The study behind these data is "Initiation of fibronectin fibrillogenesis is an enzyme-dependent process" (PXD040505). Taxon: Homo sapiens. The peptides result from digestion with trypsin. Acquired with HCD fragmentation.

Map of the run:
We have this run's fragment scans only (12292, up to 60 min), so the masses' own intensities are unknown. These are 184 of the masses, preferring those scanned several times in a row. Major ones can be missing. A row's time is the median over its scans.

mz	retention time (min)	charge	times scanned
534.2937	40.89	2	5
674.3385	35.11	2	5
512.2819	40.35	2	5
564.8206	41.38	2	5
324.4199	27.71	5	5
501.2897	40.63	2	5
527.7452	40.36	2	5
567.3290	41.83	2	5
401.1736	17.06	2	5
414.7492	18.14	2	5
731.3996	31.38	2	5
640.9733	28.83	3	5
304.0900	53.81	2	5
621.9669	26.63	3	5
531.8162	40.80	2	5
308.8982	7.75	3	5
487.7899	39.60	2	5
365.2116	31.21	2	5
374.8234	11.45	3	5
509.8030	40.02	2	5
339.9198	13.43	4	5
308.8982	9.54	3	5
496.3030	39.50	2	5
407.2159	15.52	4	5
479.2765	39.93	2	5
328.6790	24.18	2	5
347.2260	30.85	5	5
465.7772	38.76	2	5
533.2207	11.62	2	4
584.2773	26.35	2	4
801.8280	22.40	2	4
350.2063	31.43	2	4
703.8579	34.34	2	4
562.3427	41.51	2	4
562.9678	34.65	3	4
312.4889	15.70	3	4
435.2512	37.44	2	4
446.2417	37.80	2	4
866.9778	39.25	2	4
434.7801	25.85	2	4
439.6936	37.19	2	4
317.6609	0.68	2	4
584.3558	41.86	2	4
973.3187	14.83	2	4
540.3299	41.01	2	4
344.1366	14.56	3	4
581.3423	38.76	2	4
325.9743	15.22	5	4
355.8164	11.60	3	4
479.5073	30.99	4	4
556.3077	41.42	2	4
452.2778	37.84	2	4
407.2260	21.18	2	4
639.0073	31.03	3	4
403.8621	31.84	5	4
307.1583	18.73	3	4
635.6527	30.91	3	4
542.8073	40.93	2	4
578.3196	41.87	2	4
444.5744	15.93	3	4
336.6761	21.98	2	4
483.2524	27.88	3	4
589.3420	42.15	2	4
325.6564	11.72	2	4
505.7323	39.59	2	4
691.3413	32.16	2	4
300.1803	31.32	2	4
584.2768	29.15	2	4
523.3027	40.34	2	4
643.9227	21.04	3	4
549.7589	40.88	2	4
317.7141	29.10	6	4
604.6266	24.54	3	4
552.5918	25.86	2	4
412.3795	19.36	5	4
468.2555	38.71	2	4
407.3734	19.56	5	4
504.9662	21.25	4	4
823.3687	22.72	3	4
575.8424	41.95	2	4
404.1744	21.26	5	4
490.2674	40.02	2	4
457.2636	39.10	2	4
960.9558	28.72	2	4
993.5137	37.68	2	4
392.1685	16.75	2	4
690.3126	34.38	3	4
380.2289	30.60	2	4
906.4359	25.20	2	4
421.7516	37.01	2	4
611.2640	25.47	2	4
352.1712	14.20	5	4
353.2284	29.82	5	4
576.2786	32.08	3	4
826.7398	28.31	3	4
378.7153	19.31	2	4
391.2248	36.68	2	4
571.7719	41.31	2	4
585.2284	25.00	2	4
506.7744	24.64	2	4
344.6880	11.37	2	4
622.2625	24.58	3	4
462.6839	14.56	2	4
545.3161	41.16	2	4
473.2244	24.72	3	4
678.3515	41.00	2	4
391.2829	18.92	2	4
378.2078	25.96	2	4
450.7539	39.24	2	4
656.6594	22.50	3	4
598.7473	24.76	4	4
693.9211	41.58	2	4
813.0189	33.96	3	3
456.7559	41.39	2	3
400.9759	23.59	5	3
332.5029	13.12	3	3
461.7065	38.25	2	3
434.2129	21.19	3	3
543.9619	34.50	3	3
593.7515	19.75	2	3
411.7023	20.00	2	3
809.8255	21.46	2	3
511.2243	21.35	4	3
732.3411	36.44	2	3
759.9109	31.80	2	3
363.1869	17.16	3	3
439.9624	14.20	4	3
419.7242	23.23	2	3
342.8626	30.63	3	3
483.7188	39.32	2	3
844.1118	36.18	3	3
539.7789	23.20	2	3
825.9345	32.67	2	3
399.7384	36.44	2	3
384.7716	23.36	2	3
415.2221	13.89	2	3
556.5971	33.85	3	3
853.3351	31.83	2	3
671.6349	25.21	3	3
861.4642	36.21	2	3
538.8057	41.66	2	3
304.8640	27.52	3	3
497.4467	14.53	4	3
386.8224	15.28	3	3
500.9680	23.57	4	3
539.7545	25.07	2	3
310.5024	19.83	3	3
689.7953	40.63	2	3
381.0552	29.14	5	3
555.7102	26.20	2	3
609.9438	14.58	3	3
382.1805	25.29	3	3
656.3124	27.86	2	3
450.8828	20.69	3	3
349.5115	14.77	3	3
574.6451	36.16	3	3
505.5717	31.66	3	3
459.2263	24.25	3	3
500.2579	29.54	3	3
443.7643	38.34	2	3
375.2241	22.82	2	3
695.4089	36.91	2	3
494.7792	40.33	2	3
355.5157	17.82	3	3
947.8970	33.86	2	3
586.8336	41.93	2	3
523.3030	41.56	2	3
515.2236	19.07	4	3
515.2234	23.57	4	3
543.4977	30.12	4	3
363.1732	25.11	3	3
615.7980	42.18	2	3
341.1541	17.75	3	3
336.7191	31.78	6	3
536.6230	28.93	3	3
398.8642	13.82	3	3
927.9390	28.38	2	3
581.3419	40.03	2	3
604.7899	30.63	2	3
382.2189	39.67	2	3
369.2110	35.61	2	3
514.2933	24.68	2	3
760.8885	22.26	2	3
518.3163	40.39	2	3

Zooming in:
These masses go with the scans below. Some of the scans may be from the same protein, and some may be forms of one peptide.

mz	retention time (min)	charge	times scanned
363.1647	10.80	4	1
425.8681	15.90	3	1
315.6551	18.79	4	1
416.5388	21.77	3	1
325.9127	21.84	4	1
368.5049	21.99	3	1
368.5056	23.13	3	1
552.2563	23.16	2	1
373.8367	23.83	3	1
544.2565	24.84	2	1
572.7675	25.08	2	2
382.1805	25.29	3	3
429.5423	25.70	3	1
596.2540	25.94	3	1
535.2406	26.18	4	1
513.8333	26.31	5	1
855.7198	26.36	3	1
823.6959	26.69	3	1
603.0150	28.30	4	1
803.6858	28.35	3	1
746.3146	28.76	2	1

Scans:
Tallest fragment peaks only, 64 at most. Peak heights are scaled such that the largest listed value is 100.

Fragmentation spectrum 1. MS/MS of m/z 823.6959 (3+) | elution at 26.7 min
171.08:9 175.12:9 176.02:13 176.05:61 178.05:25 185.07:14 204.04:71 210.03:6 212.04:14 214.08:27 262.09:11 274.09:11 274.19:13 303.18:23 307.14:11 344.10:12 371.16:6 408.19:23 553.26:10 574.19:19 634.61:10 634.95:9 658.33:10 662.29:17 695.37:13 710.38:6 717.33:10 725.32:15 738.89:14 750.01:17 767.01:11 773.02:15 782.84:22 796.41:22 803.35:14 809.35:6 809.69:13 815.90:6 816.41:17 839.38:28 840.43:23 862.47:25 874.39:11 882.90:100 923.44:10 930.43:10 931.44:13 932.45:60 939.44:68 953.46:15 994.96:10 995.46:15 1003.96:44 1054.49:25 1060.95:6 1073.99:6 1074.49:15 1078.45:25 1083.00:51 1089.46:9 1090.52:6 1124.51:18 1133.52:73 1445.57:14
Proposed peptides:
1. [Carbamyl]-C[Carbamidomethyl]TGTELSLDQC[Carbamidomethyl]AHHGTHITC[Carbamidomethyl]K | probable
From: Lysyl oxidase homolog 3 (LOXL3, P58215)
Peak annotations: 176.05 a1, 204.04 b1, 262.09 TC[Carbamidomethyl] internal, 307.14 y2, 344.10 b3-H2O, 408.19 y3, 574.19 b5-H2O, 658.33 y5, 725.32 y12²⁺, 782.84 y13²⁺, 816.41 y7, 839.38 y14²⁺, 874.39 y15-NH3²⁺, 882.90 y15²⁺, 930.43 y16-H2O²⁺, 939.44 y16²⁺, 953.46 y8, 994.96 y17-H2O²⁺, 995.46 y17-NH3²⁺, 1003.96 y17²⁺, 1054.49 y18²⁺, 1073.99 y19-H2O²⁺, 1074.49 y19-NH3²⁺, 1083.00 y19²⁺, 1090.52 y9, 1124.51 y20-H2O²⁺, 1133.52 y20²⁺

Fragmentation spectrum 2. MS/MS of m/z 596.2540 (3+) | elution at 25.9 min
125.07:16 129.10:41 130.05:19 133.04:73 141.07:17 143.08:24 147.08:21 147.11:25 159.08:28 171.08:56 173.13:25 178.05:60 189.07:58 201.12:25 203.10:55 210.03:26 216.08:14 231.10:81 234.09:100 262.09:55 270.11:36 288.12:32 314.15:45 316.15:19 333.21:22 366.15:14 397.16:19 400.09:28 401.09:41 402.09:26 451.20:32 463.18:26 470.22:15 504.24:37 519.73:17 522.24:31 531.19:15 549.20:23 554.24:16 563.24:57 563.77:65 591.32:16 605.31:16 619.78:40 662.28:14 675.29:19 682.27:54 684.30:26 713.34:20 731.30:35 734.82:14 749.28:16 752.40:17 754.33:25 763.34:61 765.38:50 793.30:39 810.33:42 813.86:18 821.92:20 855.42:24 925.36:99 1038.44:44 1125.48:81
Proposed peptides:
1. C[Carbamidomethyl]TGTELSLDQC[Carbamidomethyl]AHHGT | secure
From: Lysyl oxidase homolog 3 (LOXL3, P58215)
Peak annotations: 133.04 a1, 159.08 y2-H2O, 173.13 LS-CO internal, 201.12 LS internal, 203.10 TE-CO internal, 231.10 TE internal, 234.09 a2, 262.09 b2, 270.11 GTE-H2O internal, 288.12 GTE internal, 314.15 y3, 316.15 SLD internal, 397.16 y7-NH3²⁺, 451.20 y4, 463.18 y8²⁺, 519.73 y9²⁺, 522.24 y5, 531.19 b5-H2O, 549.20 b5, 554.24 y10-H2O²⁺, 563.24 y10²⁺, 619.78 y11²⁺, 662.28 b6, 675.29 y12-H2O²⁺, 682.27 y6, 684.30 y12²⁺, 731.30 b7-H2O, 734.82 y13²⁺, 754.33 y14-H2O²⁺, 763.34 y14²⁺, 793.30 y7-NH3, 810.33 y7, 813.86 y15²⁺, 925.36 y8, 1038.44 y9, 1125.48 y10

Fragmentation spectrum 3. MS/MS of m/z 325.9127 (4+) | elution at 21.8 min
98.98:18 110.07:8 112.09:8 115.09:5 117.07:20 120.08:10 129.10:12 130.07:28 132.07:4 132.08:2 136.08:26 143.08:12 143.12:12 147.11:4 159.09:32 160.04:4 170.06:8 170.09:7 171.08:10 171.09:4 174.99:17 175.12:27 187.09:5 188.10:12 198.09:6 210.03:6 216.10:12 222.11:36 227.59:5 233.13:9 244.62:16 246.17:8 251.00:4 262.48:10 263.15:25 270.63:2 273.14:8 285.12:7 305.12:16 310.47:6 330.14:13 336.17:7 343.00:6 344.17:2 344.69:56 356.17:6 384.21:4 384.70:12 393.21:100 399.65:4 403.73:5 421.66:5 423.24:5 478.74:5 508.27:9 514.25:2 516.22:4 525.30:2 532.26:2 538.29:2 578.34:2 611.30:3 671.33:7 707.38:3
Proposed peptides:
1. [Carbamidomethyl]-SANWPYGHRR | favoured
From: Lysyl oxidase homolog 3 (LOXL3, P58215), if the peptide is right
Peak annotations: 110.07 immonium H, 112.09 immonium R-NH3, 117.07 a1, 136.08 immonium Y, 159.09 immonium W, 175.12 y1, 188.10 a2, 198.09 b2-H2O, 216.10 b2, 262.48 y6³⁺, 263.15 y4²⁺, 330.14 b3, 336.17 y5-NH3²⁺, 344.69 y5²⁺, 384.70 y6-NH3²⁺, 393.21 y6²⁺, 508.27 y4-NH3, 514.25 YGHR internal, 516.22 b4, 525.30 y4, 611.30 PYGHR internal, 671.33 y5-NH3

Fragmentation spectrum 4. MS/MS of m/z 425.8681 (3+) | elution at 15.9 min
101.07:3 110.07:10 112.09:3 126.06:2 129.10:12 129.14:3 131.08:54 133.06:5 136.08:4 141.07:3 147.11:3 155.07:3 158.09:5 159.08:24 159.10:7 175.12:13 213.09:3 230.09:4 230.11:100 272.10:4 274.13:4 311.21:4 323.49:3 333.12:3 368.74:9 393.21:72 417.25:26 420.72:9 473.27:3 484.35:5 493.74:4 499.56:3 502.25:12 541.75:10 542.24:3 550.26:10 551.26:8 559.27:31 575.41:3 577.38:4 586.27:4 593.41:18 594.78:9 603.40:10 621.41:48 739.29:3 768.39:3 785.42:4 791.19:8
Proposed peptides:
1. SANW[Dioxidation]PYGHRR | probable
From: Lysyl oxidase homolog 3 (LOXL3, P58215)
Peak annotations: 110.07 immonium H, 112.09 immonium R-NH3, 131.08 a2, 136.08 immonium Y, 141.07 b2-H2O, 158.09 y1-NH3, 159.08 b2, 175.12 y1, 333.12 NW[Dioxidation] internal, 393.21 y6²⁺, 502.25 y7²⁺, 542.24 b9-H2O²⁺, 559.27 y8²⁺, 586.27 y9-NH3²⁺, 594.78 y9²⁺, 768.39 y6-NH3, 785.42 y6

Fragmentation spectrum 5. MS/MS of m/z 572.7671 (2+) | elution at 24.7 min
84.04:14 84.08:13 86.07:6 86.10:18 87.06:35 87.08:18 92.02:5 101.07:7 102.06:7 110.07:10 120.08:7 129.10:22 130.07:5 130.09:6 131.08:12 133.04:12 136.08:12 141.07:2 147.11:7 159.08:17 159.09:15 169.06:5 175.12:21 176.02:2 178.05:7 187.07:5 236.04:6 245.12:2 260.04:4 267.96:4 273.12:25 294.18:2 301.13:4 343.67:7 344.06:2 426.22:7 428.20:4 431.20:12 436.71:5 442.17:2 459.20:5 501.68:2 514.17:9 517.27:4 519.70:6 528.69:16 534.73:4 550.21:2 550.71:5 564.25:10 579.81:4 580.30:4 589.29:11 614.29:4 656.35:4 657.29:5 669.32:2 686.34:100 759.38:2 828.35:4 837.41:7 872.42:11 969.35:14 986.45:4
Relative to scan 4, this peptide measures about 131.06 Da lighter. Shared peaks include that scan's b2 and y1. Moved by the same mass, divided by the ion's charge: scan 4's y7²⁺ to 436.71 (y6²⁺ here).
Proposed peptides:
1. SANWPYGH[Carbamidomethyl]R | favoured
From: Lysyl oxidase homolog 3 (LOXL3, P58215), if the peptide is right
Peak annotations: 87.06 immonium N, 110.07 immonium H, 131.08 a2, 136.08 immonium Y, 141.07 b2-H2O, 159.08 b2, 159.09 immonium W, 175.12 y1, 245.12 a3, 273.12 b3, 301.13 NW internal, 343.67 y5²⁺, 426.22 y3, 428.20 y6-NH3²⁺, 431.20 a4, 436.71 y6²⁺, 442.17 b4-NH3, 459.20 b4, 564.25 precursor-NH3²⁺, 589.29 y4, 669.32 y5-NH3, 686.34 y5, 872.42 y6, 986.45 y7

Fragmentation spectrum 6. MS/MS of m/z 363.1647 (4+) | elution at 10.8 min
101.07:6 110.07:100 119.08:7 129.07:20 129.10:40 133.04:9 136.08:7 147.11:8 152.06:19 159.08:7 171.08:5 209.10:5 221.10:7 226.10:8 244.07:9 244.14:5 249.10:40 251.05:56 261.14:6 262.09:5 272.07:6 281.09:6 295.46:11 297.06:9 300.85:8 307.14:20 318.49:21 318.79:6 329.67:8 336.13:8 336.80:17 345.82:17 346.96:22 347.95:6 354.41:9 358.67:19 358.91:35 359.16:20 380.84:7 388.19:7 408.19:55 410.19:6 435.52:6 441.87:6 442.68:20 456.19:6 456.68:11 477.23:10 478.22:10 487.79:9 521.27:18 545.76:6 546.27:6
Proposed peptides:
1. QC[Carbamidomethyl]AHHGTHITC[Carbamidomethyl]K | probable
From: Lysyl oxidase homolog 3 (LOXL3, P58215)
Peak annotations: 101.07 a1, 110.07 immonium H, 129.10 y1-H2O, 133.04 immonium C(cam), 147.11 y1, 159.08 GT internal, 209.10 AH internal, 244.07 TC[Carbamidomethyl]-H2O internal, 249.10 b4²⁺, 261.14 y4²⁺, 262.09 TC[Carbamidomethyl] internal, 272.07 b2-NH3, 307.14 y2, 318.49 y8³⁺, 329.67 y5²⁺, 358.67 precursor-H2O⁴⁺, 358.91 precursor-NH3⁴⁺, 359.16 precursor-NH3⁴⁺+i, 408.19 y3, 456.19 b8-H2O²⁺, 456.68 b8-NH3²⁺, 477.23 y8²⁺, 521.27 y4, 545.76 y9²⁺, 546.27 y9²⁺+i

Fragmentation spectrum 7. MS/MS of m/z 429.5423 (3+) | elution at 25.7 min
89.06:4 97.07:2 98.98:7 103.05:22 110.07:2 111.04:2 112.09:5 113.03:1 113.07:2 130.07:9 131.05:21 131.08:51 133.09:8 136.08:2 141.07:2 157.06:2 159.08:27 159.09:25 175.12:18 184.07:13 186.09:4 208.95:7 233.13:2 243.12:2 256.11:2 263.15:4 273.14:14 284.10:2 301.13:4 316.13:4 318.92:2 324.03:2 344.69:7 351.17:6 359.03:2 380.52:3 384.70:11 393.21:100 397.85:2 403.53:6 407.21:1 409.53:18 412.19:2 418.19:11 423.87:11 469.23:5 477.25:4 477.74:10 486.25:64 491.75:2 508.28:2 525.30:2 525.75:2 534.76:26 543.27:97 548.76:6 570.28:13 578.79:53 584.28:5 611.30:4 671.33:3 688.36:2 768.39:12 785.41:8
Compared with scan 4, the neutral mass is about 11.02 Da heavier. Shared peaks include scan 4's y1, y6 and y6²⁺.
Proposed peptides:
1. [Carbamyl]-SANWPYGHRR | probable
From: Lysyl oxidase homolog 3 (LOXL3, P58215)
Peak annotations: 103.05 a1, 110.07 immonium H, 112.09 immonium R-NH3, 131.05 b1, 136.08 immonium Y, 159.09 immonium W, 175.12 y1, 184.07 b2-H2O, 186.09 AN internal, 263.15 y4²⁺, 301.13 NW internal, 316.13 b3, 344.69 y5²⁺, 384.70 y6-NH3²⁺, 393.21 y6²⁺, 423.87 precursor-NH3³⁺, 477.74 y7-NH3²⁺, 486.25 y7²⁺, 508.28 y4-NH3, 525.30 y4, 534.76 y8-NH3²⁺, 543.27 y8²⁺, 570.28 y9-NH3²⁺, 578.79 y9²⁺, 611.30 PYGHR internal, 671.33 y5-NH3, 688.36 y5, 768.39 y6-NH3, 785.41 y6

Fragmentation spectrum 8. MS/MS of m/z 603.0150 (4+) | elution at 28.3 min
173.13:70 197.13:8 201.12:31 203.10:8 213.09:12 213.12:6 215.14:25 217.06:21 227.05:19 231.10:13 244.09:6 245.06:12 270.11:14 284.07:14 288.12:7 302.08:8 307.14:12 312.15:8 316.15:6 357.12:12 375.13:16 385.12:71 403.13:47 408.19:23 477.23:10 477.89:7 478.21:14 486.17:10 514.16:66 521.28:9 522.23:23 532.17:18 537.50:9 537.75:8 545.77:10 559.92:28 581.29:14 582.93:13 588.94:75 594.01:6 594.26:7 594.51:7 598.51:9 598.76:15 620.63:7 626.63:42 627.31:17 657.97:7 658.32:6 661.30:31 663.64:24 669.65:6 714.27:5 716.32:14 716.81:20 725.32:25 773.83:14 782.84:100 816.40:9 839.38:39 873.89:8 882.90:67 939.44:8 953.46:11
Compared with scan 1, the neutral mass is about 60.03 Da lighter. The peaks in common include that scan's y3, y7, y8, y12²⁺, y13²⁺, y14²⁺, y15²⁺ and y16²⁺.
Proposed peptides:
1. C[Pyro-carbamidomethyl]TGTELSLDQC[Carbamidomethyl]AHHGTHITC[Carbamidomethyl]K | favoured
From: Lysyl oxidase homolog 3 (LOXL3, P58215), if the peptide is right
Peak annotations: 173.13 LS-CO internal, 197.13 IT-H2O internal, 201.12 LS internal, 203.10 TE-CO internal, 213.09 TE-H2O internal, 215.14 IT internal, 217.06 a2, 227.05 b2-H2O, 231.10 TE internal, 244.09 DQ internal, 245.06 b2, 270.11 GTE-H2O internal, 284.07 b3-H2O, 288.12 GTE internal, 302.08 b3, 307.14 y2, 316.15 SLD internal, 375.13 a4, 385.12 b4-H2O, 403.13 b4, 408.19 y3, 477.23 y8²⁺, 514.16 b5-H2O, 521.28 y4, 522.23 y13³⁺, 532.17 b5, 545.77 y9²⁺, 559.92 y14³⁺, 581.29 y10²⁺, 588.94 y15³⁺, 598.51 precursor-H2O⁴⁺, 598.76 precursor-NH3⁴⁺, 626.63 y16³⁺, 661.30 y11²⁺, 669.65 y17³⁺, 714.27 b7-H2O, 716.32 y12-H2O²⁺, 716.81 y12-NH3²⁺, 725.32 y12²⁺, 773.83 y13-H2O²⁺, 782.84 y13²⁺, 816.40 y7, 839.38 y14²⁺, 873.89 y15-H2O²⁺, 882.90 y15²⁺, 939.44 y16²⁺, 953.46 y8

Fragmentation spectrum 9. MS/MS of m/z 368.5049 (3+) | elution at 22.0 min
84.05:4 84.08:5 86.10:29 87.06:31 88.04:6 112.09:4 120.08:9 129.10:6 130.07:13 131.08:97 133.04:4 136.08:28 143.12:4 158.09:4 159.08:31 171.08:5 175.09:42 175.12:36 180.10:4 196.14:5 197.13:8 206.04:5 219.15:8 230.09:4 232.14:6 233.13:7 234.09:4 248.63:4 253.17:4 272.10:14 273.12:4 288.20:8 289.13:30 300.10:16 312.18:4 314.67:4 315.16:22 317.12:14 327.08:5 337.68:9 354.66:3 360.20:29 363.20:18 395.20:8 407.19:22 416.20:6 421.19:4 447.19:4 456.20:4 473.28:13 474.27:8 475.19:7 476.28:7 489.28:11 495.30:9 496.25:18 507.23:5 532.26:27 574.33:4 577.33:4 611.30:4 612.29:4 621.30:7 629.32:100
Against scan 4, the neutral mass is about 172.09 Da lighter. Shared peaks include scan 4's b2 and y1. Moved by the same mass, divided by the ion's charge: that scan's y7²⁺ to 416.20 (y6²⁺ here).
Proposed peptides:
1. SANW[Oxidation]PYGHR | probable
From: Lysyl oxidase homolog 3 (LOXL3, P58215)
Peak annotations: 87.06 immonium N, 112.09 immonium R-NH3, 131.08 a2, 136.08 immonium Y, 158.09 y1-NH3, 159.08 b2, 175.12 y1, 273.12 b3, 289.13 NW[Oxidation]-CO internal, 312.18 y2, 315.16 y5²⁺, 317.12 NW[Oxidation] internal, 416.20 y6²⁺, 456.20 b8-H2O²⁺, 475.19 b4, 532.26 y4, 612.29 y5-NH3, 629.32 y5

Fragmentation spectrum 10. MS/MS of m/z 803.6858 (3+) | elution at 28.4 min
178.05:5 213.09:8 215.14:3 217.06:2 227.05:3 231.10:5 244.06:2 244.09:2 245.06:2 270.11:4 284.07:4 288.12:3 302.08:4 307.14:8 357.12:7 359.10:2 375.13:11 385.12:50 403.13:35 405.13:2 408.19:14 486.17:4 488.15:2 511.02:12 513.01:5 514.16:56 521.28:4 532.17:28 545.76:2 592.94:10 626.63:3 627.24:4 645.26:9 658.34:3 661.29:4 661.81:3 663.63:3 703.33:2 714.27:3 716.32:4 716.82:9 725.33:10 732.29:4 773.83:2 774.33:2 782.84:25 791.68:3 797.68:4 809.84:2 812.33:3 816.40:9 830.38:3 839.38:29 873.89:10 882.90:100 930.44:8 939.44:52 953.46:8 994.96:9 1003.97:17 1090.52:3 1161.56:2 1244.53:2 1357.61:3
Relative to scan 1, this peptide measures about 60.03 Da lighter. Shared peaks include that scan's y8, y9, y12²⁺, y13²⁺, y14²⁺, y15²⁺, y16²⁺ and y17²⁺.
Proposed peptides:
1. C[Pyro-carbamidomethyl]TGTELSLDQC[Carbamidomethyl]AHHGTHITC[Carbamidomethyl]K | favoured
From: Lysyl oxidase homolog 3 (LOXL3, P58215), if the peptide is right
Peak annotations: 213.09 TE-H2O internal, 215.14 IT internal, 217.06 a2, 227.05 b2-H2O, 231.10 TE internal, 244.09 DQ internal, 245.06 b2, 270.11 GTE-H2O internal, 284.07 b3-H2O, 288.12 GTE internal, 302.08 b3, 307.14 y2, 375.13 a4, 385.12 b4-H2O, 403.13 b4, 408.19 y3, 514.16 b5-H2O, 521.28 y4, 532.17 b5, 545.76 y9²⁺, 645.26 b6, 658.34 y5, 661.29 y11²⁺, 703.33 y18³⁺, 714.27 b7-H2O, 716.32 y12-H2O²⁺, 716.82 y12-NH3²⁺, 725.33 y12²⁺, 732.29 b7, 773.83 y13-H2O²⁺, 774.33 y13-NH3²⁺, 782.84 y13²⁺, 797.68 precursor-H2O³⁺, 816.40 y7, 830.38 y14-H2O²⁺, 839.38 y14²⁺, 873.89 y15-H2O²⁺, 882.90 y15²⁺, 930.44 y16-H2O²⁺, 939.44 y16²⁺, 953.46 y8, 994.96 y17-H2O²⁺, 1003.97 y17²⁺, 1090.52 y9, 1161.56 y10

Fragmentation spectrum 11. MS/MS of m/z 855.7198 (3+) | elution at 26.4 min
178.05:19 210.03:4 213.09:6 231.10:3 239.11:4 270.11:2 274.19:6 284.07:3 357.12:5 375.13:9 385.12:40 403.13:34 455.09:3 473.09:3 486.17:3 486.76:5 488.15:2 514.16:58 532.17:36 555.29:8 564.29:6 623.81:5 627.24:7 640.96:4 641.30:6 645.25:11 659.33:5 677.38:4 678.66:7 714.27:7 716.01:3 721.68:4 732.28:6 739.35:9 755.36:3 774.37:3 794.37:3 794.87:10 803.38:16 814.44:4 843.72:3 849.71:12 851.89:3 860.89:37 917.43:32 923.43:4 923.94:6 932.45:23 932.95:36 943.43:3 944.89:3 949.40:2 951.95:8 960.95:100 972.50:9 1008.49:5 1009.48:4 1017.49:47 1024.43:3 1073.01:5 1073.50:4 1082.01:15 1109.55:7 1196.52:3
Proposed peptides:
1. C[Pyro-carbamidomethyl]TGTELSLDQC[Carbamidomethyl]AHHGTHITC[Carbamidomethyl]KR | favoured
From: Lysyl oxidase homolog 3 (LOXL3, P58215), if the peptide is right
Peak annotations: 231.10 TE internal, 239.11 TH internal, 284.07 b3-H2O, 375.13 a4, 385.12 b4-H2O, 403.13 b4, 486.76 y8²⁺, 514.16 b5-H2O, 532.17 b5, 555.29 y9²⁺, 564.29 y4, 623.81 y10²⁺, 627.24 b6-H2O, 645.25 b6, 659.33 y11²⁺, 677.38 y5, 714.27 b7-H2O, 732.28 b7, 739.35 y12²⁺, 755.36 y19³⁺, 774.37 y20³⁺, 794.37 y13-H2O²⁺, 794.87 y13-NH3²⁺, 803.38 y13²⁺, 814.44 y6, 849.71 precursor-H2O³⁺, 851.89 y14-H2O²⁺, 860.89 y14²⁺, 917.43 y15²⁺, 944.89 b17²⁺, 951.95 y16-H2O²⁺, 960.95 y16²⁺, 972.50 y8, 1008.49 y17-H2O²⁺, 1017.49 y17²⁺, 1073.01 y18-H2O²⁺, 1073.50 y18-NH3²⁺, 1082.01 y18²⁺, 1109.55 y9

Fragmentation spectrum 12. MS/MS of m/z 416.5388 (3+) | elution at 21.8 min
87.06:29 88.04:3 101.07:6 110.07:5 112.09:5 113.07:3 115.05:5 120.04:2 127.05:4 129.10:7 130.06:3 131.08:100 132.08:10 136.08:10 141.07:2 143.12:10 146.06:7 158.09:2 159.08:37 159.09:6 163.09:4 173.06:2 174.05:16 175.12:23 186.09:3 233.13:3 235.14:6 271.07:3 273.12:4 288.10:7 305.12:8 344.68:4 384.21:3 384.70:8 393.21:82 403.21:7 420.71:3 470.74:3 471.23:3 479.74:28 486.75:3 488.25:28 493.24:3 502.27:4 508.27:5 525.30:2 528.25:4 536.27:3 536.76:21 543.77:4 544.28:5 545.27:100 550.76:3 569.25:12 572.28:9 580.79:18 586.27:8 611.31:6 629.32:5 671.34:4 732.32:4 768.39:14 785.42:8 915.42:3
Compared with scan 4, this peptide measures about 27.99 Da lighter. Recurring here: scan 4's b2, y1, y6 and y6²⁺. Moved by the same mass, divided by the ion's charge: that scan's y7²⁺ to 488.25, y8²⁺ to 545.27, y9²⁺ to 580.79.
Proposed peptides:
1. SANW[Trp->Kynurenin]PYGHRR | probable
From: Lysyl oxidase homolog 3 (LOXL3, P58215)
Peak annotations: 87.06 immonium N, 110.07 immonium H, 112.09 immonium R-NH3, 131.08 a2, 136.08 immonium Y, 141.07 b2-H2O, 158.09 y1-NH3, 159.08 b2, 159.09 immonium W, 175.12 y1, 186.09 AN internal, 273.12 b3, 305.12 NW[Trp->Kynurenin] internal, 344.68 y5²⁺, 384.70 y6-NH3²⁺, 393.21 y6²⁺, 479.74 y7-NH3²⁺, 488.25 y7²⁺, 508.27 y4-NH3, 525.30 y4, 528.25 b9-H2O²⁺, 536.76 y8-NH3²⁺, 545.27 y8²⁺, 572.28 y9-NH3²⁺, 580.79 y9²⁺, 611.31 PYGHR internal, 671.34 y5-NH3, 768.39 y6-NH3, 785.42 y6

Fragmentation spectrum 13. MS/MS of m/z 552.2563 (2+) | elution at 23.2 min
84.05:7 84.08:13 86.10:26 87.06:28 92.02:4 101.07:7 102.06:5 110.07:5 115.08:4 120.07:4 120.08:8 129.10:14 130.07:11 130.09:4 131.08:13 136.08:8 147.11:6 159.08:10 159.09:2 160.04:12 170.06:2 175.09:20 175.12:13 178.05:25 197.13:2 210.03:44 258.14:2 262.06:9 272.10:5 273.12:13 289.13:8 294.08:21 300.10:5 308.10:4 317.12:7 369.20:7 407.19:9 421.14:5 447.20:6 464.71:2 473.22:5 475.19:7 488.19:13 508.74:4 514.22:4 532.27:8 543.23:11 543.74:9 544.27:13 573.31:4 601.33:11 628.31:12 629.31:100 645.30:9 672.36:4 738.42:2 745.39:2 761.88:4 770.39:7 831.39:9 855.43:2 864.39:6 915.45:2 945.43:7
Same neutral mass as scan 9, in a different charge state. Recurring here: scan 9's b2, b3, b4, y1, y4 and y5.
Proposed peptides:
1. SANW[Oxidation]PYGHR | probable
From: Lysyl oxidase homolog 3 (LOXL3, P58215)
Peak annotations: 87.06 immonium N, 110.07 immonium H, 131.08 a2, 136.08 immonium Y, 159.08 b2, 159.09 immonium W, 175.12 y1, 273.12 b3, 369.20 y3, 447.20 a4, 464.71 y7-NH3²⁺, 473.22 y7²⁺, 475.19 b4, 508.74 y8²⁺, 532.27 y4, 543.74 precursor-NH3²⁺, 629.31 y5, 831.39 y6, 945.43 y7

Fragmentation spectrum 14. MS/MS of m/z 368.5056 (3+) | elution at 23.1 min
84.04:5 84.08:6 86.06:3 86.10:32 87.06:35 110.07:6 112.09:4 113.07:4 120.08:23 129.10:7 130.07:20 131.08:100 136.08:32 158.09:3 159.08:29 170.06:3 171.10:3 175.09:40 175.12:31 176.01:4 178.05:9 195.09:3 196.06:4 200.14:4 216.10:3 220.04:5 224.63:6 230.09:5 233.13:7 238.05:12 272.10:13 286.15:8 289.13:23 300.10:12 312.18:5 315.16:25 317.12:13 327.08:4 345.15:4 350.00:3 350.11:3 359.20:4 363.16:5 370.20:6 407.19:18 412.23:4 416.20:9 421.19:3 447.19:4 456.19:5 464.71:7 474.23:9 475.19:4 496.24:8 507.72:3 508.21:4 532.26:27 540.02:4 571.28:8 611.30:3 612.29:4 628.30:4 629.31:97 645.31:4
The same precursor as scan 9. The peaks in common include that scan's b2, y1, y2, y4, y5, y5²⁺ and y6²⁺.
Proposed peptides:
1. SANW[Oxidation]PYGHR | probable
From: Lysyl oxidase homolog 3 (LOXL3, P58215)
Peak annotations: 87.06 immonium N, 110.07 immonium H, 112.09 immonium R-NH3, 131.08 a2, 136.08 immonium Y, 158.09 y1-NH3, 159.08 b2, 175.12 y1, 195.09 GH internal, 289.13 NW[Oxidation]-CO internal, 312.18 y2, 315.16 y5²⁺, 317.12 NW[Oxidation] internal, 416.20 y6²⁺, 456.19 b8-H2O²⁺, 464.71 y7-NH3²⁺, 532.26 y4, 612.29 y5-NH3, 629.31 y5

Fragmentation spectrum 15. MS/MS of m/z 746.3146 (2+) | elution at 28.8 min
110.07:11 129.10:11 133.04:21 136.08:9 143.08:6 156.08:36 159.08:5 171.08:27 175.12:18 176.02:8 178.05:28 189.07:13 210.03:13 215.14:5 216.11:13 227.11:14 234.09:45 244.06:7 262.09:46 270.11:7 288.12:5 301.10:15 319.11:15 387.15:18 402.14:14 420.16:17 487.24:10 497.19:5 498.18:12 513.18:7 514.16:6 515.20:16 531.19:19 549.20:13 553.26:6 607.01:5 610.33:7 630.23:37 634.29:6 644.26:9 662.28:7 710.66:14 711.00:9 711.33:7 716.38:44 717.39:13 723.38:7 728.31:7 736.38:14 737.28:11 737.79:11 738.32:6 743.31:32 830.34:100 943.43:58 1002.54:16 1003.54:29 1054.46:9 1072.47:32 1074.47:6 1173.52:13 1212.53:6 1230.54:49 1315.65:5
Compared with scan 2, this peptide measures about 295.13 Da lighter. Recurring here: that scan's b2, b5 and b6. Shifted by that mass: scan 2's y4 to 156.08 (y1 here), y5 to 227.11 (y2 here), y6 to 387.15 (y3 here), y7 to 515.20 (y4 here), y8 to 630.23 (y5 here).
Proposed peptides:
1. C[Carbamidomethyl]TGTELSLDQC[Carbamidomethyl]AH | secure
From: Lysyl oxidase homolog 3 (LOXL3, P58215)
Peak annotations: 110.07 immonium H, 133.04 a1, 156.08 y1, 159.08 TG internal, 227.11 y2, 234.09 a2, 262.09 b2, 270.11 GTE-H2O internal, 288.12 GTE internal, 301.10 b3-H2O, 319.11 b3, 387.15 y3, 402.14 b4-H2O, 420.16 b4, 497.19 y4-H2O, 498.18 y4-NH3, 515.20 y4, 531.19 b5-H2O, 549.20 b5, 630.23 y5, 634.29 a6, 644.26 b6-H2O, 662.28 b6, 737.79 precursor-NH3²⁺, 743.31 y6, 830.34 y7, 943.43 y8, 1054.46 y9-H2O, 1072.47 y9, 1173.52 y10, 1212.53 y11-H2O, 1230.54 y11

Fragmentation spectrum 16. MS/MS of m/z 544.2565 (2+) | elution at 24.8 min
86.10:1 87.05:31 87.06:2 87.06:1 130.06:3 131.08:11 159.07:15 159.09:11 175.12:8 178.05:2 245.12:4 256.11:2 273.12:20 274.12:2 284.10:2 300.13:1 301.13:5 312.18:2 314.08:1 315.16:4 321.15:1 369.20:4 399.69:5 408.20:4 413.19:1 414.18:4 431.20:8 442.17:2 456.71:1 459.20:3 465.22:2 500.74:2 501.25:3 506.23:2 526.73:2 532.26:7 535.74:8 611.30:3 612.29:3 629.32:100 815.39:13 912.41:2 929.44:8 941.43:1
Against scan 9, the neutral mass is about 15.99 Da lighter. Recurring here: scan 9's b2, b3, y1, y2, y4, y5 and y5²⁺. Shifted by that mass, divided by the ion's charge: that scan's b4 to 459.20, y6²⁺ to 408.20.
Proposed peptides:
1. SANWPYGHR | secure
From: Lysyl oxidase homolog 3 (LOXL3, P58215)
Peak annotations: 87.05 immonium N, 131.08 a2, 159.07 b2, 159.09 immonium W, 175.12 y1, 245.12 a3, 273.12 b3, 301.13 NW internal, 312.18 y2, 315.16 y5²⁺, 369.20 y3, 399.69 y6-NH3²⁺, 408.20 y6²⁺, 431.20 a4, 442.17 b4-NH3, 456.71 y7-NH3²⁺, 459.20 b4, 465.22 y7²⁺, 500.74 y8²⁺, 532.26 y4, 535.74 precursor-NH3²⁺, 612.29 y5-NH3, 629.32 y5, 815.39 y6, 912.41 y7-NH3, 929.44 y7

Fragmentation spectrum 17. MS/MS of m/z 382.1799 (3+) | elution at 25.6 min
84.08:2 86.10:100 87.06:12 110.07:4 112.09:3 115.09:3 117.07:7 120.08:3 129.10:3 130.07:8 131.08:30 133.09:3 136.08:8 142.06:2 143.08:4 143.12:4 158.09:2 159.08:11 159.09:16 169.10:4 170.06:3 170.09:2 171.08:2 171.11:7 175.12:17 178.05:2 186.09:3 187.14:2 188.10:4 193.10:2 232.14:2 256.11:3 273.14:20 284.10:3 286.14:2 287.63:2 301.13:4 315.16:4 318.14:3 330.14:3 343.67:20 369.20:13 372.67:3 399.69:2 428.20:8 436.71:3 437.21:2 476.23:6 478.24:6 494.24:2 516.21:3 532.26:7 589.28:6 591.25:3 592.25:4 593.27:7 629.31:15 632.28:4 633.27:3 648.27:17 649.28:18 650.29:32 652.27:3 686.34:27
Proposed peptides:
1. SANWPYGH[Carbamidomethyl]R | uncertain
2. [Carbamidomethyl]-SANWPYGHR | outside chance
From: Lysyl oxidase homolog 3 (LOXL3, P58215), if the peptide is right
Peak annotations for the leading candidate: 87.06 immonium N, 110.07 immonium H, 112.09 immonium R-NH3, 131.08 a2, 136.08 immonium Y, 158.09 y1-NH3, 159.08 b2, 159.09 immonium W, 175.12 y1, 318.14 PYG internal, 343.67 y5²⁺, 369.20 y2, 428.20 y6-NH3²⁺, 436.71 y6²⁺, 589.28 y4, 686.34 y5

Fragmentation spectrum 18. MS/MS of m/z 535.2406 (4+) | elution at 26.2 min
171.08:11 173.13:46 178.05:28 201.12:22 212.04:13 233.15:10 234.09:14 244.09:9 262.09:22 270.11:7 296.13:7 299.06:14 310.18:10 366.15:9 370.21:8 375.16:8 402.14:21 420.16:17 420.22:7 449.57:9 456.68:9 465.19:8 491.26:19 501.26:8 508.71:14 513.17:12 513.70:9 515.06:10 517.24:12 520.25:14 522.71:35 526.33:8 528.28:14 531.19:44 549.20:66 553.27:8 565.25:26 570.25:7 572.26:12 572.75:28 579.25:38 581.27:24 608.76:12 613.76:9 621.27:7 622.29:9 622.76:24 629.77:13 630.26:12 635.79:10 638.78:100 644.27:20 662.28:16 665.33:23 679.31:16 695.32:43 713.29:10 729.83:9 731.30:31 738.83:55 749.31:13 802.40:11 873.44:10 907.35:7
Relative to scan 2, this peptide measures about 351.19 Da heavier. The peaks in common include that scan's b2, b5 and b6. Moved by the same mass, divided by the ion's charge: that scan's y3 to 665.33 (y6 here), y4 to 802.40 (y7 here), y5 to 873.44 (y8 here), y8²⁺ to 638.78 (y11²⁺ here), y9²⁺ to 695.32 (y12²⁺ here).
Proposed peptides:
1. C[Carbamidomethyl]TGTELSLDQC[Carbamidomethyl]AHHGTHIT | secure
From: Lysyl oxidase homolog 3 (LOXL3, P58215)
Peak annotations: 173.13 LS-CO internal, 201.12 LS internal, 233.15 y2, 234.09 a2, 244.09 DQ internal, 262.09 b2, 296.13 HGT internal, 370.21 y3, 402.14 b4-H2O, 420.16 b4, 517.24 y9²⁺, 528.28 y5, 531.19 b5-H2O, 549.20 b5, 572.26 y10-H2O²⁺, 572.75 y10-NH3²⁺, 581.27 y10²⁺, 629.77 y11-H2O²⁺, 630.26 y11-NH3²⁺, 638.78 y11²⁺, 644.27 b6-H2O, 662.28 b6, 665.33 y6, 695.32 y12²⁺, 729.83 y13-H2O²⁺, 731.30 b7-H2O, 738.83 y13²⁺, 802.40 y7, 873.44 y8

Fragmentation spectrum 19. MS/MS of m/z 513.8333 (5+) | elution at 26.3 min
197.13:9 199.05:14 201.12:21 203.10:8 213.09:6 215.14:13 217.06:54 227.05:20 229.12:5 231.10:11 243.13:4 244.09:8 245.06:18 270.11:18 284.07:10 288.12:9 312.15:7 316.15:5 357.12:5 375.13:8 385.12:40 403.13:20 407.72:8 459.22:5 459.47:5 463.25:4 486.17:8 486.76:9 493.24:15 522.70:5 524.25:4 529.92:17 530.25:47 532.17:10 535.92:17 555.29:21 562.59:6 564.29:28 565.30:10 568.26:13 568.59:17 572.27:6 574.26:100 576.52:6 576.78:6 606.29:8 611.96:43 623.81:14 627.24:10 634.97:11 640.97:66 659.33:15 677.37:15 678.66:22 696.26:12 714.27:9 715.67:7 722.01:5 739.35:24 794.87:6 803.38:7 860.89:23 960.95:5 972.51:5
Proposed peptides:
1. C[Pyro-carbamidomethyl]TGTELSLDQC[Carbamidomethyl]AHHGTHITC[Carbamidomethyl]KR | favoured
From: Lysyl oxidase homolog 3 (LOXL3, P58215), if the peptide is right
Peak annotations: 197.13 IT-H2O internal, 201.12 LS internal, 203.10 TE-CO internal, 213.09 TE-H2O internal, 215.14 IT internal, 217.06 a2, 227.05 b2-H2O, 229.12 LD internal, 231.10 TE internal, 243.13 EL internal, 244.09 DQ internal, 245.06 b2, 270.11 GTE-H2O internal, 284.07 b3-H2O, 288.12 GTE internal, 316.15 SLD internal, 375.13 a4, 385.12 b4-H2O, 403.13 b4, 407.72 y6²⁺, 463.25 y3, 486.76 y8²⁺, 493.24 y12³⁺, 532.17 b5, 535.92 y13³⁺, 555.29 y9²⁺, 564.29 y4, 574.26 y14³⁺, 611.96 y15³⁺, 623.81 y10²⁺, 627.24 b6-H2O, 640.97 y16³⁺, 659.33 y11²⁺, 677.37 y5, 678.66 y17³⁺, 714.27 b7-H2O, 739.35 y12²⁺, 794.87 y13-NH3²⁺, 803.38 y13²⁺, 860.89 y14²⁺, 960.95 y16²⁺, 972.51 y8

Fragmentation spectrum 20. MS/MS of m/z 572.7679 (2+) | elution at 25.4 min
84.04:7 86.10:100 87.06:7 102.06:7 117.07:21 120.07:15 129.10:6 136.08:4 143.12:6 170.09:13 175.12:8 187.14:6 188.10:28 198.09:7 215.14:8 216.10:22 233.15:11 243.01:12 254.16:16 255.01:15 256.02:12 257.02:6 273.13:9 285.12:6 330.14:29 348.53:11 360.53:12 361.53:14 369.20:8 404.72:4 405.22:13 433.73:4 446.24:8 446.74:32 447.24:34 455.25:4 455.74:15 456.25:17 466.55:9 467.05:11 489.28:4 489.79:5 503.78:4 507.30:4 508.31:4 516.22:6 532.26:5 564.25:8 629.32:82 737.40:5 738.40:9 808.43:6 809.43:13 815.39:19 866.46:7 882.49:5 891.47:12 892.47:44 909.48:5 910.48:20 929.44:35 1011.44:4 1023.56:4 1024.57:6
Compared with scan 16, the neutral mass is about 57.02 Da heavier. Shared peaks include scan 16's y1, y3, y4, y5, y6 and y7. Shifted by that mass: scan 16's b2 to 216.10, b3 to 330.14, b4 to 516.22.
Proposed peptides:
1. [Carbamidomethyl]-SANWPYGHR | favoured
From: Lysyl oxidase homolog 3 (LOXL3, P58215), if the peptide is right
Peak annotations: 87.06 immonium N, 117.07 a1, 136.08 immonium Y, 175.12 y1, 188.10 a2, 198.09 b2-H2O, 216.10 b2, 330.14 b3, 369.20 y3, 516.22 b4, 532.26 y4, 564.25 precursor-NH3²⁺, 629.32 y5, 815.39 y6, 929.44 y7

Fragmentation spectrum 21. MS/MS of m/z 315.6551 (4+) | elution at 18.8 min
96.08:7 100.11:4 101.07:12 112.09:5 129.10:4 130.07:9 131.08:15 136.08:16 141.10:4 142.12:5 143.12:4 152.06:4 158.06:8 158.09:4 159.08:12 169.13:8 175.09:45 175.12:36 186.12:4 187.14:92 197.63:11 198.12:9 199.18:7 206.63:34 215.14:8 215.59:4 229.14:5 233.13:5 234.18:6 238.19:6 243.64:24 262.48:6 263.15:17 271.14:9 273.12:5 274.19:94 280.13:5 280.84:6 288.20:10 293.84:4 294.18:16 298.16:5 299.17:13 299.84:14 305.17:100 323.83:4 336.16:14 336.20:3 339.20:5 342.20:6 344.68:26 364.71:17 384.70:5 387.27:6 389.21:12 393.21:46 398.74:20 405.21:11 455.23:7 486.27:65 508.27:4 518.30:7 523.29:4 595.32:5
Relative to scan 13, this peptide measures about 156.09 Da heavier. Shared peaks include that scan's b2, b3 and y1.
Proposed peptides:
1. SANW[Oxidation]PYGHRR | probable
From: Lysyl oxidase homolog 3 (LOXL3, P58215)
Peak annotations: 112.09 immonium R-NH3, 131.08 a2, 136.08 immonium Y, 158.09 y1-NH3, 159.08 b2, 175.12 y1, 262.48 y6³⁺, 263.15 y4²⁺, 273.12 b3, 344.68 y5²⁺, 384.70 y6-NH3²⁺, 393.21 y6²⁺, 508.27 y4-NH3

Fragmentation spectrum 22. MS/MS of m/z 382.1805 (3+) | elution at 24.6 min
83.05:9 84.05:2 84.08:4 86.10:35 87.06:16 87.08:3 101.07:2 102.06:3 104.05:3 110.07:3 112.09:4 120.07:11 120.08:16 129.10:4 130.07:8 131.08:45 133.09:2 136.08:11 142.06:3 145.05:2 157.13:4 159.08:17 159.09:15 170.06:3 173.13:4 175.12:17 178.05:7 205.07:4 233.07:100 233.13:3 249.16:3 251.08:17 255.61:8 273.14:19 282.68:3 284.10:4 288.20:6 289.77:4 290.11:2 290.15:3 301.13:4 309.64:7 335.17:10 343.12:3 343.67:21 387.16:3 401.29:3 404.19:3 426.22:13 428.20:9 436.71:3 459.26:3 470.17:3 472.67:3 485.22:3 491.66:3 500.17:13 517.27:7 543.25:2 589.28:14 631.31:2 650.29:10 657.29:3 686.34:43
Compared with scan 16, this peptide measures about 57.02 Da heavier. Recurring here: scan 16's b2 and y1. Shifted by that mass, divided by the ion's charge: that scan's y3 to 426.22, y4 to 589.28, y5 to 686.34, y5²⁺ to 343.67, y6²⁺ to 436.71.
Proposed peptides:
1. SANWPYGH[Carbamidomethyl]R | favoured
From: Lysyl oxidase homolog 3 (LOXL3, P58215), if the peptide is right
Peak annotations: 87.06 immonium N, 110.07 immonium H, 112.09 immonium R-NH3, 131.08 a2, 136.08 immonium Y, 159.08 b2, 159.09 immonium W, 175.12 y1, 343.67 y5²⁺, 426.22 y3, 428.20 y6-NH3²⁺, 436.71 y6²⁺, 485.22 y7-NH3²⁺, 589.28 y4, 686.34 y5

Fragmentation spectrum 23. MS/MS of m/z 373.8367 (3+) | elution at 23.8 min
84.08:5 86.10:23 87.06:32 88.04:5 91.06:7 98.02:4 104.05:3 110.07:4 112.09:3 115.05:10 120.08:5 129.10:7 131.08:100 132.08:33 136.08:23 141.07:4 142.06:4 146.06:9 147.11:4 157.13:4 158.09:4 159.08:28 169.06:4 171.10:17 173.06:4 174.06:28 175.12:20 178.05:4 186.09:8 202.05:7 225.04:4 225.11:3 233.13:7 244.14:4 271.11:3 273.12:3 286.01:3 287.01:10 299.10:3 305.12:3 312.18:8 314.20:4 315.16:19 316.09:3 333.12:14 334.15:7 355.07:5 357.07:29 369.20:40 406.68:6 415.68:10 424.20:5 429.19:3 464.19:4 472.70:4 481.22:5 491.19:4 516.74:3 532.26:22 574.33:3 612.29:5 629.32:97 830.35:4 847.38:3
Compared with scan 16, the neutral mass is about 31.99 Da heavier. Shared peaks include that scan's b2, b3, y1, y2, y3, y4, y5 and y5²⁺. Shifted by that mass, divided by the ion's charge: that scan's b4 to 491.19, y6 to 847.38, y6²⁺ to 424.20, y7²⁺ to 481.22, y8²⁺ to 516.74.
Proposed peptides:
1. SANW[Dioxidation]PYGHR | probable
From: Lysyl oxidase homolog 3 (LOXL3, P58215)
Peak annotations: 87.06 immonium N, 110.07 immonium H, 112.09 immonium R-NH3, 131.08 a2, 136.08 immonium Y, 141.07 b2-H2O, 158.09 y1-NH3, 159.08 b2, 175.12 y1, 186.09 AN internal, 273.12 b3, 305.12 NW[Dioxidation]-CO internal, 312.18 y2, 315.16 y5²⁺, 333.12 NW[Dioxidation] internal, 369.20 y3, 415.68 y6-NH3²⁺, 424.20 y6²⁺, 464.19 b8-H2O²⁺, 472.70 y7-NH3²⁺, 481.22 y7²⁺, 491.19 b4, 516.74 y8²⁺, 532.26 y4, 612.29 y5-NH3, 629.32 y5, 830.35 y6-NH3, 847.38 y6

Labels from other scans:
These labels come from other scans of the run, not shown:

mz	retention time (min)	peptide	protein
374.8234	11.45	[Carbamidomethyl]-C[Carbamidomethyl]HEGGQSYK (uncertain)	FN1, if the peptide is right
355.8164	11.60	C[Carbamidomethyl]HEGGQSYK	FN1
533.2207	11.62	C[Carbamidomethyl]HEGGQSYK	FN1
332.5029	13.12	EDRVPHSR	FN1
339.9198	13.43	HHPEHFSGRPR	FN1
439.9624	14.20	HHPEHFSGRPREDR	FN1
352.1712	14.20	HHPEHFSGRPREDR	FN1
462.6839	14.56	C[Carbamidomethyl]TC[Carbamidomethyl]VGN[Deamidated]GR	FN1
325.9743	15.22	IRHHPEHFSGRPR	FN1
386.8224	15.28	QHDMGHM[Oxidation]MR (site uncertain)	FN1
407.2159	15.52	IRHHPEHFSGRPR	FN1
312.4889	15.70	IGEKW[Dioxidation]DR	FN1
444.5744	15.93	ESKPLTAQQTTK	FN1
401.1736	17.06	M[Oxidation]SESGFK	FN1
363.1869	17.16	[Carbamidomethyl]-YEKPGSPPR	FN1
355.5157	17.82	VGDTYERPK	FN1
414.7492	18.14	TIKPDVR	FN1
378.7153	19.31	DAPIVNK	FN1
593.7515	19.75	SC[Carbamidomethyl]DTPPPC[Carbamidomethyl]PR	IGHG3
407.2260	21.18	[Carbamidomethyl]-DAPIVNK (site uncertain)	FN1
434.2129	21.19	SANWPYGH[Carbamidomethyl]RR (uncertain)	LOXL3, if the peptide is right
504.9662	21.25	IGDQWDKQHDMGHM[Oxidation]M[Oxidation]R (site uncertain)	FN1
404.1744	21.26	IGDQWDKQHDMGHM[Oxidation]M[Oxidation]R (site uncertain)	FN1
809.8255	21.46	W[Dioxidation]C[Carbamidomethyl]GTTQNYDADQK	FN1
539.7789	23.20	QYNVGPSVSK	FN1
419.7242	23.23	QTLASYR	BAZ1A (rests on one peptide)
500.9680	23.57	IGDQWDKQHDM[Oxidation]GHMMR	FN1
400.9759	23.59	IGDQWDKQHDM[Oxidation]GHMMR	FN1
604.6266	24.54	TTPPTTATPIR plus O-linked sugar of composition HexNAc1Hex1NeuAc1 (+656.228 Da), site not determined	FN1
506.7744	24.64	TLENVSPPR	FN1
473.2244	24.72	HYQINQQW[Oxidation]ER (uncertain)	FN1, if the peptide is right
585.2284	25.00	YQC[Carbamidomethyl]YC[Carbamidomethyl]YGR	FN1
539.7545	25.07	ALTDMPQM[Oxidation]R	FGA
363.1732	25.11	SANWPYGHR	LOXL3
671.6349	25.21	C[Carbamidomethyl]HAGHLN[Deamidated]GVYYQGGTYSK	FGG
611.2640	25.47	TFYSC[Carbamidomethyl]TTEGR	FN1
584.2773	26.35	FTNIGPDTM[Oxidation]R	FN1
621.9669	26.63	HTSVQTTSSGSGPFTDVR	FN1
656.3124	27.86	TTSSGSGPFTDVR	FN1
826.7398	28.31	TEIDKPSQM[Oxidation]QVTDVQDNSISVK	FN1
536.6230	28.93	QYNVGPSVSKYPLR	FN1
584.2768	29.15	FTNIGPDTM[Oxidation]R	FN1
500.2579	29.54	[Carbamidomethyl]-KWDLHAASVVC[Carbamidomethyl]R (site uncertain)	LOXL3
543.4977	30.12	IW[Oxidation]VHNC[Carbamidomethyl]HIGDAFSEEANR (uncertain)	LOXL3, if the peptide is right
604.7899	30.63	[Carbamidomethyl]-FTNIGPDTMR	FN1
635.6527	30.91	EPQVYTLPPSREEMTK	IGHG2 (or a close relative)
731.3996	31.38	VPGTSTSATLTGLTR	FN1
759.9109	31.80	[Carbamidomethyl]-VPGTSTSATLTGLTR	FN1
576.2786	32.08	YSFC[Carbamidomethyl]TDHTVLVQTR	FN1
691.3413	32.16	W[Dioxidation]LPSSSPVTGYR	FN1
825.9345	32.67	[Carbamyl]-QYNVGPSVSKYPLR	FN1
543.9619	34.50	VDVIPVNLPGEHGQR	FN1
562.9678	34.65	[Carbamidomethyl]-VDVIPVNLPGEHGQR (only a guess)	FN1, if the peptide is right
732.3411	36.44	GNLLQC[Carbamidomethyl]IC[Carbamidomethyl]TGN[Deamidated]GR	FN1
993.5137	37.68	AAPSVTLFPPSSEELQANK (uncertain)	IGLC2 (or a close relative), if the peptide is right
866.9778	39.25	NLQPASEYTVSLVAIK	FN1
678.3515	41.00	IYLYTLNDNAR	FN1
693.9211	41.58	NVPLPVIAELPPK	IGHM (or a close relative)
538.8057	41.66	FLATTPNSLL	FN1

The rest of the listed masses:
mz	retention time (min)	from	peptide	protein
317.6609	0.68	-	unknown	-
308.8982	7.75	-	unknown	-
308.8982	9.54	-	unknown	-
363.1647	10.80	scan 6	QC[Carbamidomethyl]AHHGTHITC[Carbamidomethyl]K	LOXL3
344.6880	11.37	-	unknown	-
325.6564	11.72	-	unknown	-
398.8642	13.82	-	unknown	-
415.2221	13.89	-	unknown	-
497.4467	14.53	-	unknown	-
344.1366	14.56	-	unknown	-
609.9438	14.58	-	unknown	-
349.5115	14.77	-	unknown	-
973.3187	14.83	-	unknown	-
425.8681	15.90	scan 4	SANW[Dioxidation]PYGHRR	LOXL3
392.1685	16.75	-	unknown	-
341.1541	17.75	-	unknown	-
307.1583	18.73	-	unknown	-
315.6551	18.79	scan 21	SANW[Oxidation]PYGHRR	LOXL3
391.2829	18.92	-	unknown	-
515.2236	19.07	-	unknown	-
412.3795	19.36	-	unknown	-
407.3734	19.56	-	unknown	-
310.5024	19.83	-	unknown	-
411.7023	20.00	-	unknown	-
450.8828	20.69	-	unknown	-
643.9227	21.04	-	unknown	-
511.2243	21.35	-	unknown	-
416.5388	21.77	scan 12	SANW[Trp->Kynurenin]PYGHRR	LOXL3
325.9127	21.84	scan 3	[Carbamidomethyl]-SANWPYGHRR (uncertain)	LOXL3, if the peptide is right
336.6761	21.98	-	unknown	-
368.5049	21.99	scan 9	SANW[Oxidation]PYGHR	LOXL3
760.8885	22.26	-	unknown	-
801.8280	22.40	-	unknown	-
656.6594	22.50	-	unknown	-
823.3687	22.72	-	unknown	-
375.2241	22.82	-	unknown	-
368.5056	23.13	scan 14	SANW[Oxidation]PYGHR	LOXL3
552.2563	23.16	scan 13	SANW[Oxidation]PYGHR	LOXL3
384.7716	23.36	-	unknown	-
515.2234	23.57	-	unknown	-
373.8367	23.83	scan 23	SANW[Dioxidation]PYGHR	LOXL3
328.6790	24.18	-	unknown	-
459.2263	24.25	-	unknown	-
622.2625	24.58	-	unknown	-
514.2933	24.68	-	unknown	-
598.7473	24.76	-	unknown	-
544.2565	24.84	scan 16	SANWPYGHR	LOXL3
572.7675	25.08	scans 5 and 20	SANWPYGH[Carbamidomethyl]R (uncertain)	LOXL3, if the peptide is right
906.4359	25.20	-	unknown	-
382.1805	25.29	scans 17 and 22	SANWPYGH[Carbamidomethyl]R (uncertain)	LOXL3, if the peptide is right
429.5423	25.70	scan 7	[Carbamyl]-SANWPYGHRR	LOXL3
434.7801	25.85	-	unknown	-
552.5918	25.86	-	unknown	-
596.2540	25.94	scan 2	C[Carbamidomethyl]TGTELSLDQC[Carbamidomethyl]AHHGT	LOXL3
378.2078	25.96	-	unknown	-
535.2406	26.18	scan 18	C[Carbamidomethyl]TGTELSLDQC[Carbamidomethyl]AHHGTHIT	LOXL3
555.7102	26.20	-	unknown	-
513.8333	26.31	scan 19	C[Pyro-carbamidomethyl]TGTELSLDQC[Carbamidomethyl]AHHGTHITC[Carbamidomethyl]KR (uncertain)	LOXL3, if the peptide is right
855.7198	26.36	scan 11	C[Pyro-carbamidomethyl]TGTELSLDQC[Carbamidomethyl]AHHGTHITC[Carbamidomethyl]KR (uncertain)	LOXL3, if the peptide is right
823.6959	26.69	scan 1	[Carbamyl]-C[Carbamidomethyl]TGTELSLDQC[Carbamidomethyl]AHHGTHITC[Carbamidomethyl]K	LOXL3
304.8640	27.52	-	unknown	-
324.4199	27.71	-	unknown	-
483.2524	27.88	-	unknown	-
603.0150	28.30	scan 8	C[Pyro-carbamidomethyl]TGTELSLDQC[Carbamidomethyl]AHHGTHITC[Carbamidomethyl]K (uncertain)	LOXL3, if the peptide is right
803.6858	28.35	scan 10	C[Pyro-carbamidomethyl]TGTELSLDQC[Carbamidomethyl]AHHGTHITC[Carbamidomethyl]K (uncertain)	LOXL3, if the peptide is right
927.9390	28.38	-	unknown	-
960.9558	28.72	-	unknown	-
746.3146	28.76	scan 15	C[Carbamidomethyl]TGTELSLDQC[Carbamidomethyl]AH	LOXL3
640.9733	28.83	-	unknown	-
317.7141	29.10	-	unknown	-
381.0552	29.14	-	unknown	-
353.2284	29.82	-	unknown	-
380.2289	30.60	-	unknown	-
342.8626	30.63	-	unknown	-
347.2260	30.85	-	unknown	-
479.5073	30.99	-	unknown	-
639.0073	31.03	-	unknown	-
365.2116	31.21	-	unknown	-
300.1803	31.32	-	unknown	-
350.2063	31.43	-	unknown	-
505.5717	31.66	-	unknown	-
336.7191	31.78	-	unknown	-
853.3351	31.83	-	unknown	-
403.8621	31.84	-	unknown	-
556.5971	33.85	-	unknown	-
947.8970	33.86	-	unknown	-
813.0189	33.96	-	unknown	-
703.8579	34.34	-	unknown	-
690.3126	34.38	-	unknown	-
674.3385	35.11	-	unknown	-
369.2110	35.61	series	probably a PEG-type polymer or detergent, one of a series 44.026 Da apart in neutral mass	-
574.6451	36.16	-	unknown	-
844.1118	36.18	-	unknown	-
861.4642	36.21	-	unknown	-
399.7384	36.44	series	probably a PEG-type polymer or detergent, one of a series 44.026 Da apart in neutral mass	-
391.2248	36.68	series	probably a PEG-type polymer or detergent, one of a series 44.026 Da apart in neutral mass	-
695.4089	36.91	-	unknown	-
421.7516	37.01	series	probably a PEG-type polymer or detergent, one of a series 44.026 Da apart in neutral mass	-
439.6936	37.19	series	probably a PEG-type polymer or detergent, one of a series 44.026 Da apart in neutral mass	-
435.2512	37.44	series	probably a PEG-type polymer or detergent, one of a series 44.026 Da apart in neutral mass	-
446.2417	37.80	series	probably a PEG-type polymer or detergent, one of a series 44.026 Da apart in neutral mass	-
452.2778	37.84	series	probably a PEG-type polymer or detergent, one of a series 44.026 Da apart in neutral mass	-
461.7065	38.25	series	probably a PEG-type polymer or detergent, one of a series 44.026 Da apart in neutral mass	-
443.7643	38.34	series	probably a PEG-type polymer or detergent, one of a series 44.026 Da apart in neutral mass	-
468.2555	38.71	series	probably a PEG-type polymer or detergent, one of a series 44.026 Da apart in neutral mass	-
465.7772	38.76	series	probably a PEG-type polymer or detergent, one of a series 44.026 Da apart in neutral mass	-
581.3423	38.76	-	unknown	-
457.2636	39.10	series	probably a PEG-type polymer or detergent, one of a series 44.026 Da apart in neutral mass	-
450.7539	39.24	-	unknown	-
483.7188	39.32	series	probably a PEG-type polymer or detergent, one of a series 44.026 Da apart in neutral mass	-
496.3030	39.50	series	probably a PEG-type polymer or detergent, one of a series 44.026 Da apart in neutral mass	-
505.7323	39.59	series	probably a PEG-type polymer or detergent, one of a series 44.026 Da apart in neutral mass	-
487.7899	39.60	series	probably a PEG-type polymer or detergent, one of a series 44.026 Da apart in neutral mass	-
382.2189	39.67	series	probably a PEG-type polymer or detergent, one of a series 44.026 Da apart in neutral mass	-
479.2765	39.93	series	probably a PEG-type polymer or detergent, one of a series 44.026 Da apart in neutral mass	-
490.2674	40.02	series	probably a PEG-type polymer or detergent, one of a series 44.026 Da apart in neutral mass	-
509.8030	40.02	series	probably a PEG-type polymer or detergent, one of a series 44.026 Da apart in neutral mass	-
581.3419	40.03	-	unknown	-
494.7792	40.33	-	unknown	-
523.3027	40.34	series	probably a PEG-type polymer or detergent, one of a series 44.026 Da apart in neutral mass	-
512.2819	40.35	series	probably a PEG-type polymer or detergent, one of a series 44.026 Da apart in neutral mass	-
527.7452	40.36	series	probably a PEG-type polymer or detergent, one of a series 44.026 Da apart in neutral mass	-
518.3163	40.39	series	probably a PEG-type polymer or detergent, one of a series 44.026 Da apart in neutral mass	-
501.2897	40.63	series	probably a PEG-type polymer or detergent, one of a series 44.026 Da apart in neutral mass	-
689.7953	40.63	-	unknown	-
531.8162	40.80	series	probably a PEG-type polymer or detergent, one of a series 44.026 Da apart in neutral mass	-
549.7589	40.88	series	probably a PEG-type polymer or detergent, one of a series 44.026 Da apart in neutral mass	-
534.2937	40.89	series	probably a PEG-type polymer or detergent, one of a series 44.026 Da apart in neutral mass	-
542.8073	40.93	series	probably a PEG-type polymer or detergent, one of a series 44.026 Da apart in neutral mass	-
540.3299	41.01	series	probably a PEG-type polymer or detergent, one of a series 44.026 Da apart in neutral mass	-
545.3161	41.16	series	probably a PEG-type polymer or detergent, one of a series 44.026 Da apart in neutral mass	-
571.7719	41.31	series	probably a PEG-type polymer or detergent, one of a series 44.026 Da apart in neutral mass	-
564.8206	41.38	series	probably a PEG-type polymer or detergent, one of a series 44.026 Da apart in neutral mass	-
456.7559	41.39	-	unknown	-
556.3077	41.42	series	probably a PEG-type polymer or detergent, one of a series 44.026 Da apart in neutral mass	-
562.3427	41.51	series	probably a PEG-type polymer or detergent, one of a series 44.026 Da apart in neutral mass	-
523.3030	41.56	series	probably a PEG-type polymer or detergent, one of a series 44.026 Da apart in neutral mass	-
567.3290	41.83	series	probably a PEG-type polymer or detergent, one of a series 44.026 Da apart in neutral mass	-
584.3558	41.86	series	probably a PEG-type polymer or detergent, one of a series 44.026 Da apart in neutral mass	-
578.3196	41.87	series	probably a PEG-type polymer or detergent, one of a series 44.026 Da apart in neutral mass	-
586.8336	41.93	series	probably a PEG-type polymer or detergent, one of a series 44.026 Da apart in neutral mass	-
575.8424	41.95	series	probably a PEG-type polymer or detergent, one of a series 44.026 Da apart in neutral mass	-
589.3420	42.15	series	probably a PEG-type polymer or detergent, one of a series 44.026 Da apart in neutral mass	-
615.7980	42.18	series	probably a PEG-type polymer or detergent, one of a series 44.026 Da apart in neutral mass	-
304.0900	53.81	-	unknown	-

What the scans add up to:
- Scans 1, 2, 4, 6, 7, 9, 12, 13, 14, 15, 16, 18, 21 and 23: 7 peptides of Lysyl oxidase homolog 3 (LOXL3, P58215). These scans cover residues 492-512 and 567-576 of its 753 residues. Scans 3, 5, 8, 10, 11, 17, 19, 20 and 22 may belong here too.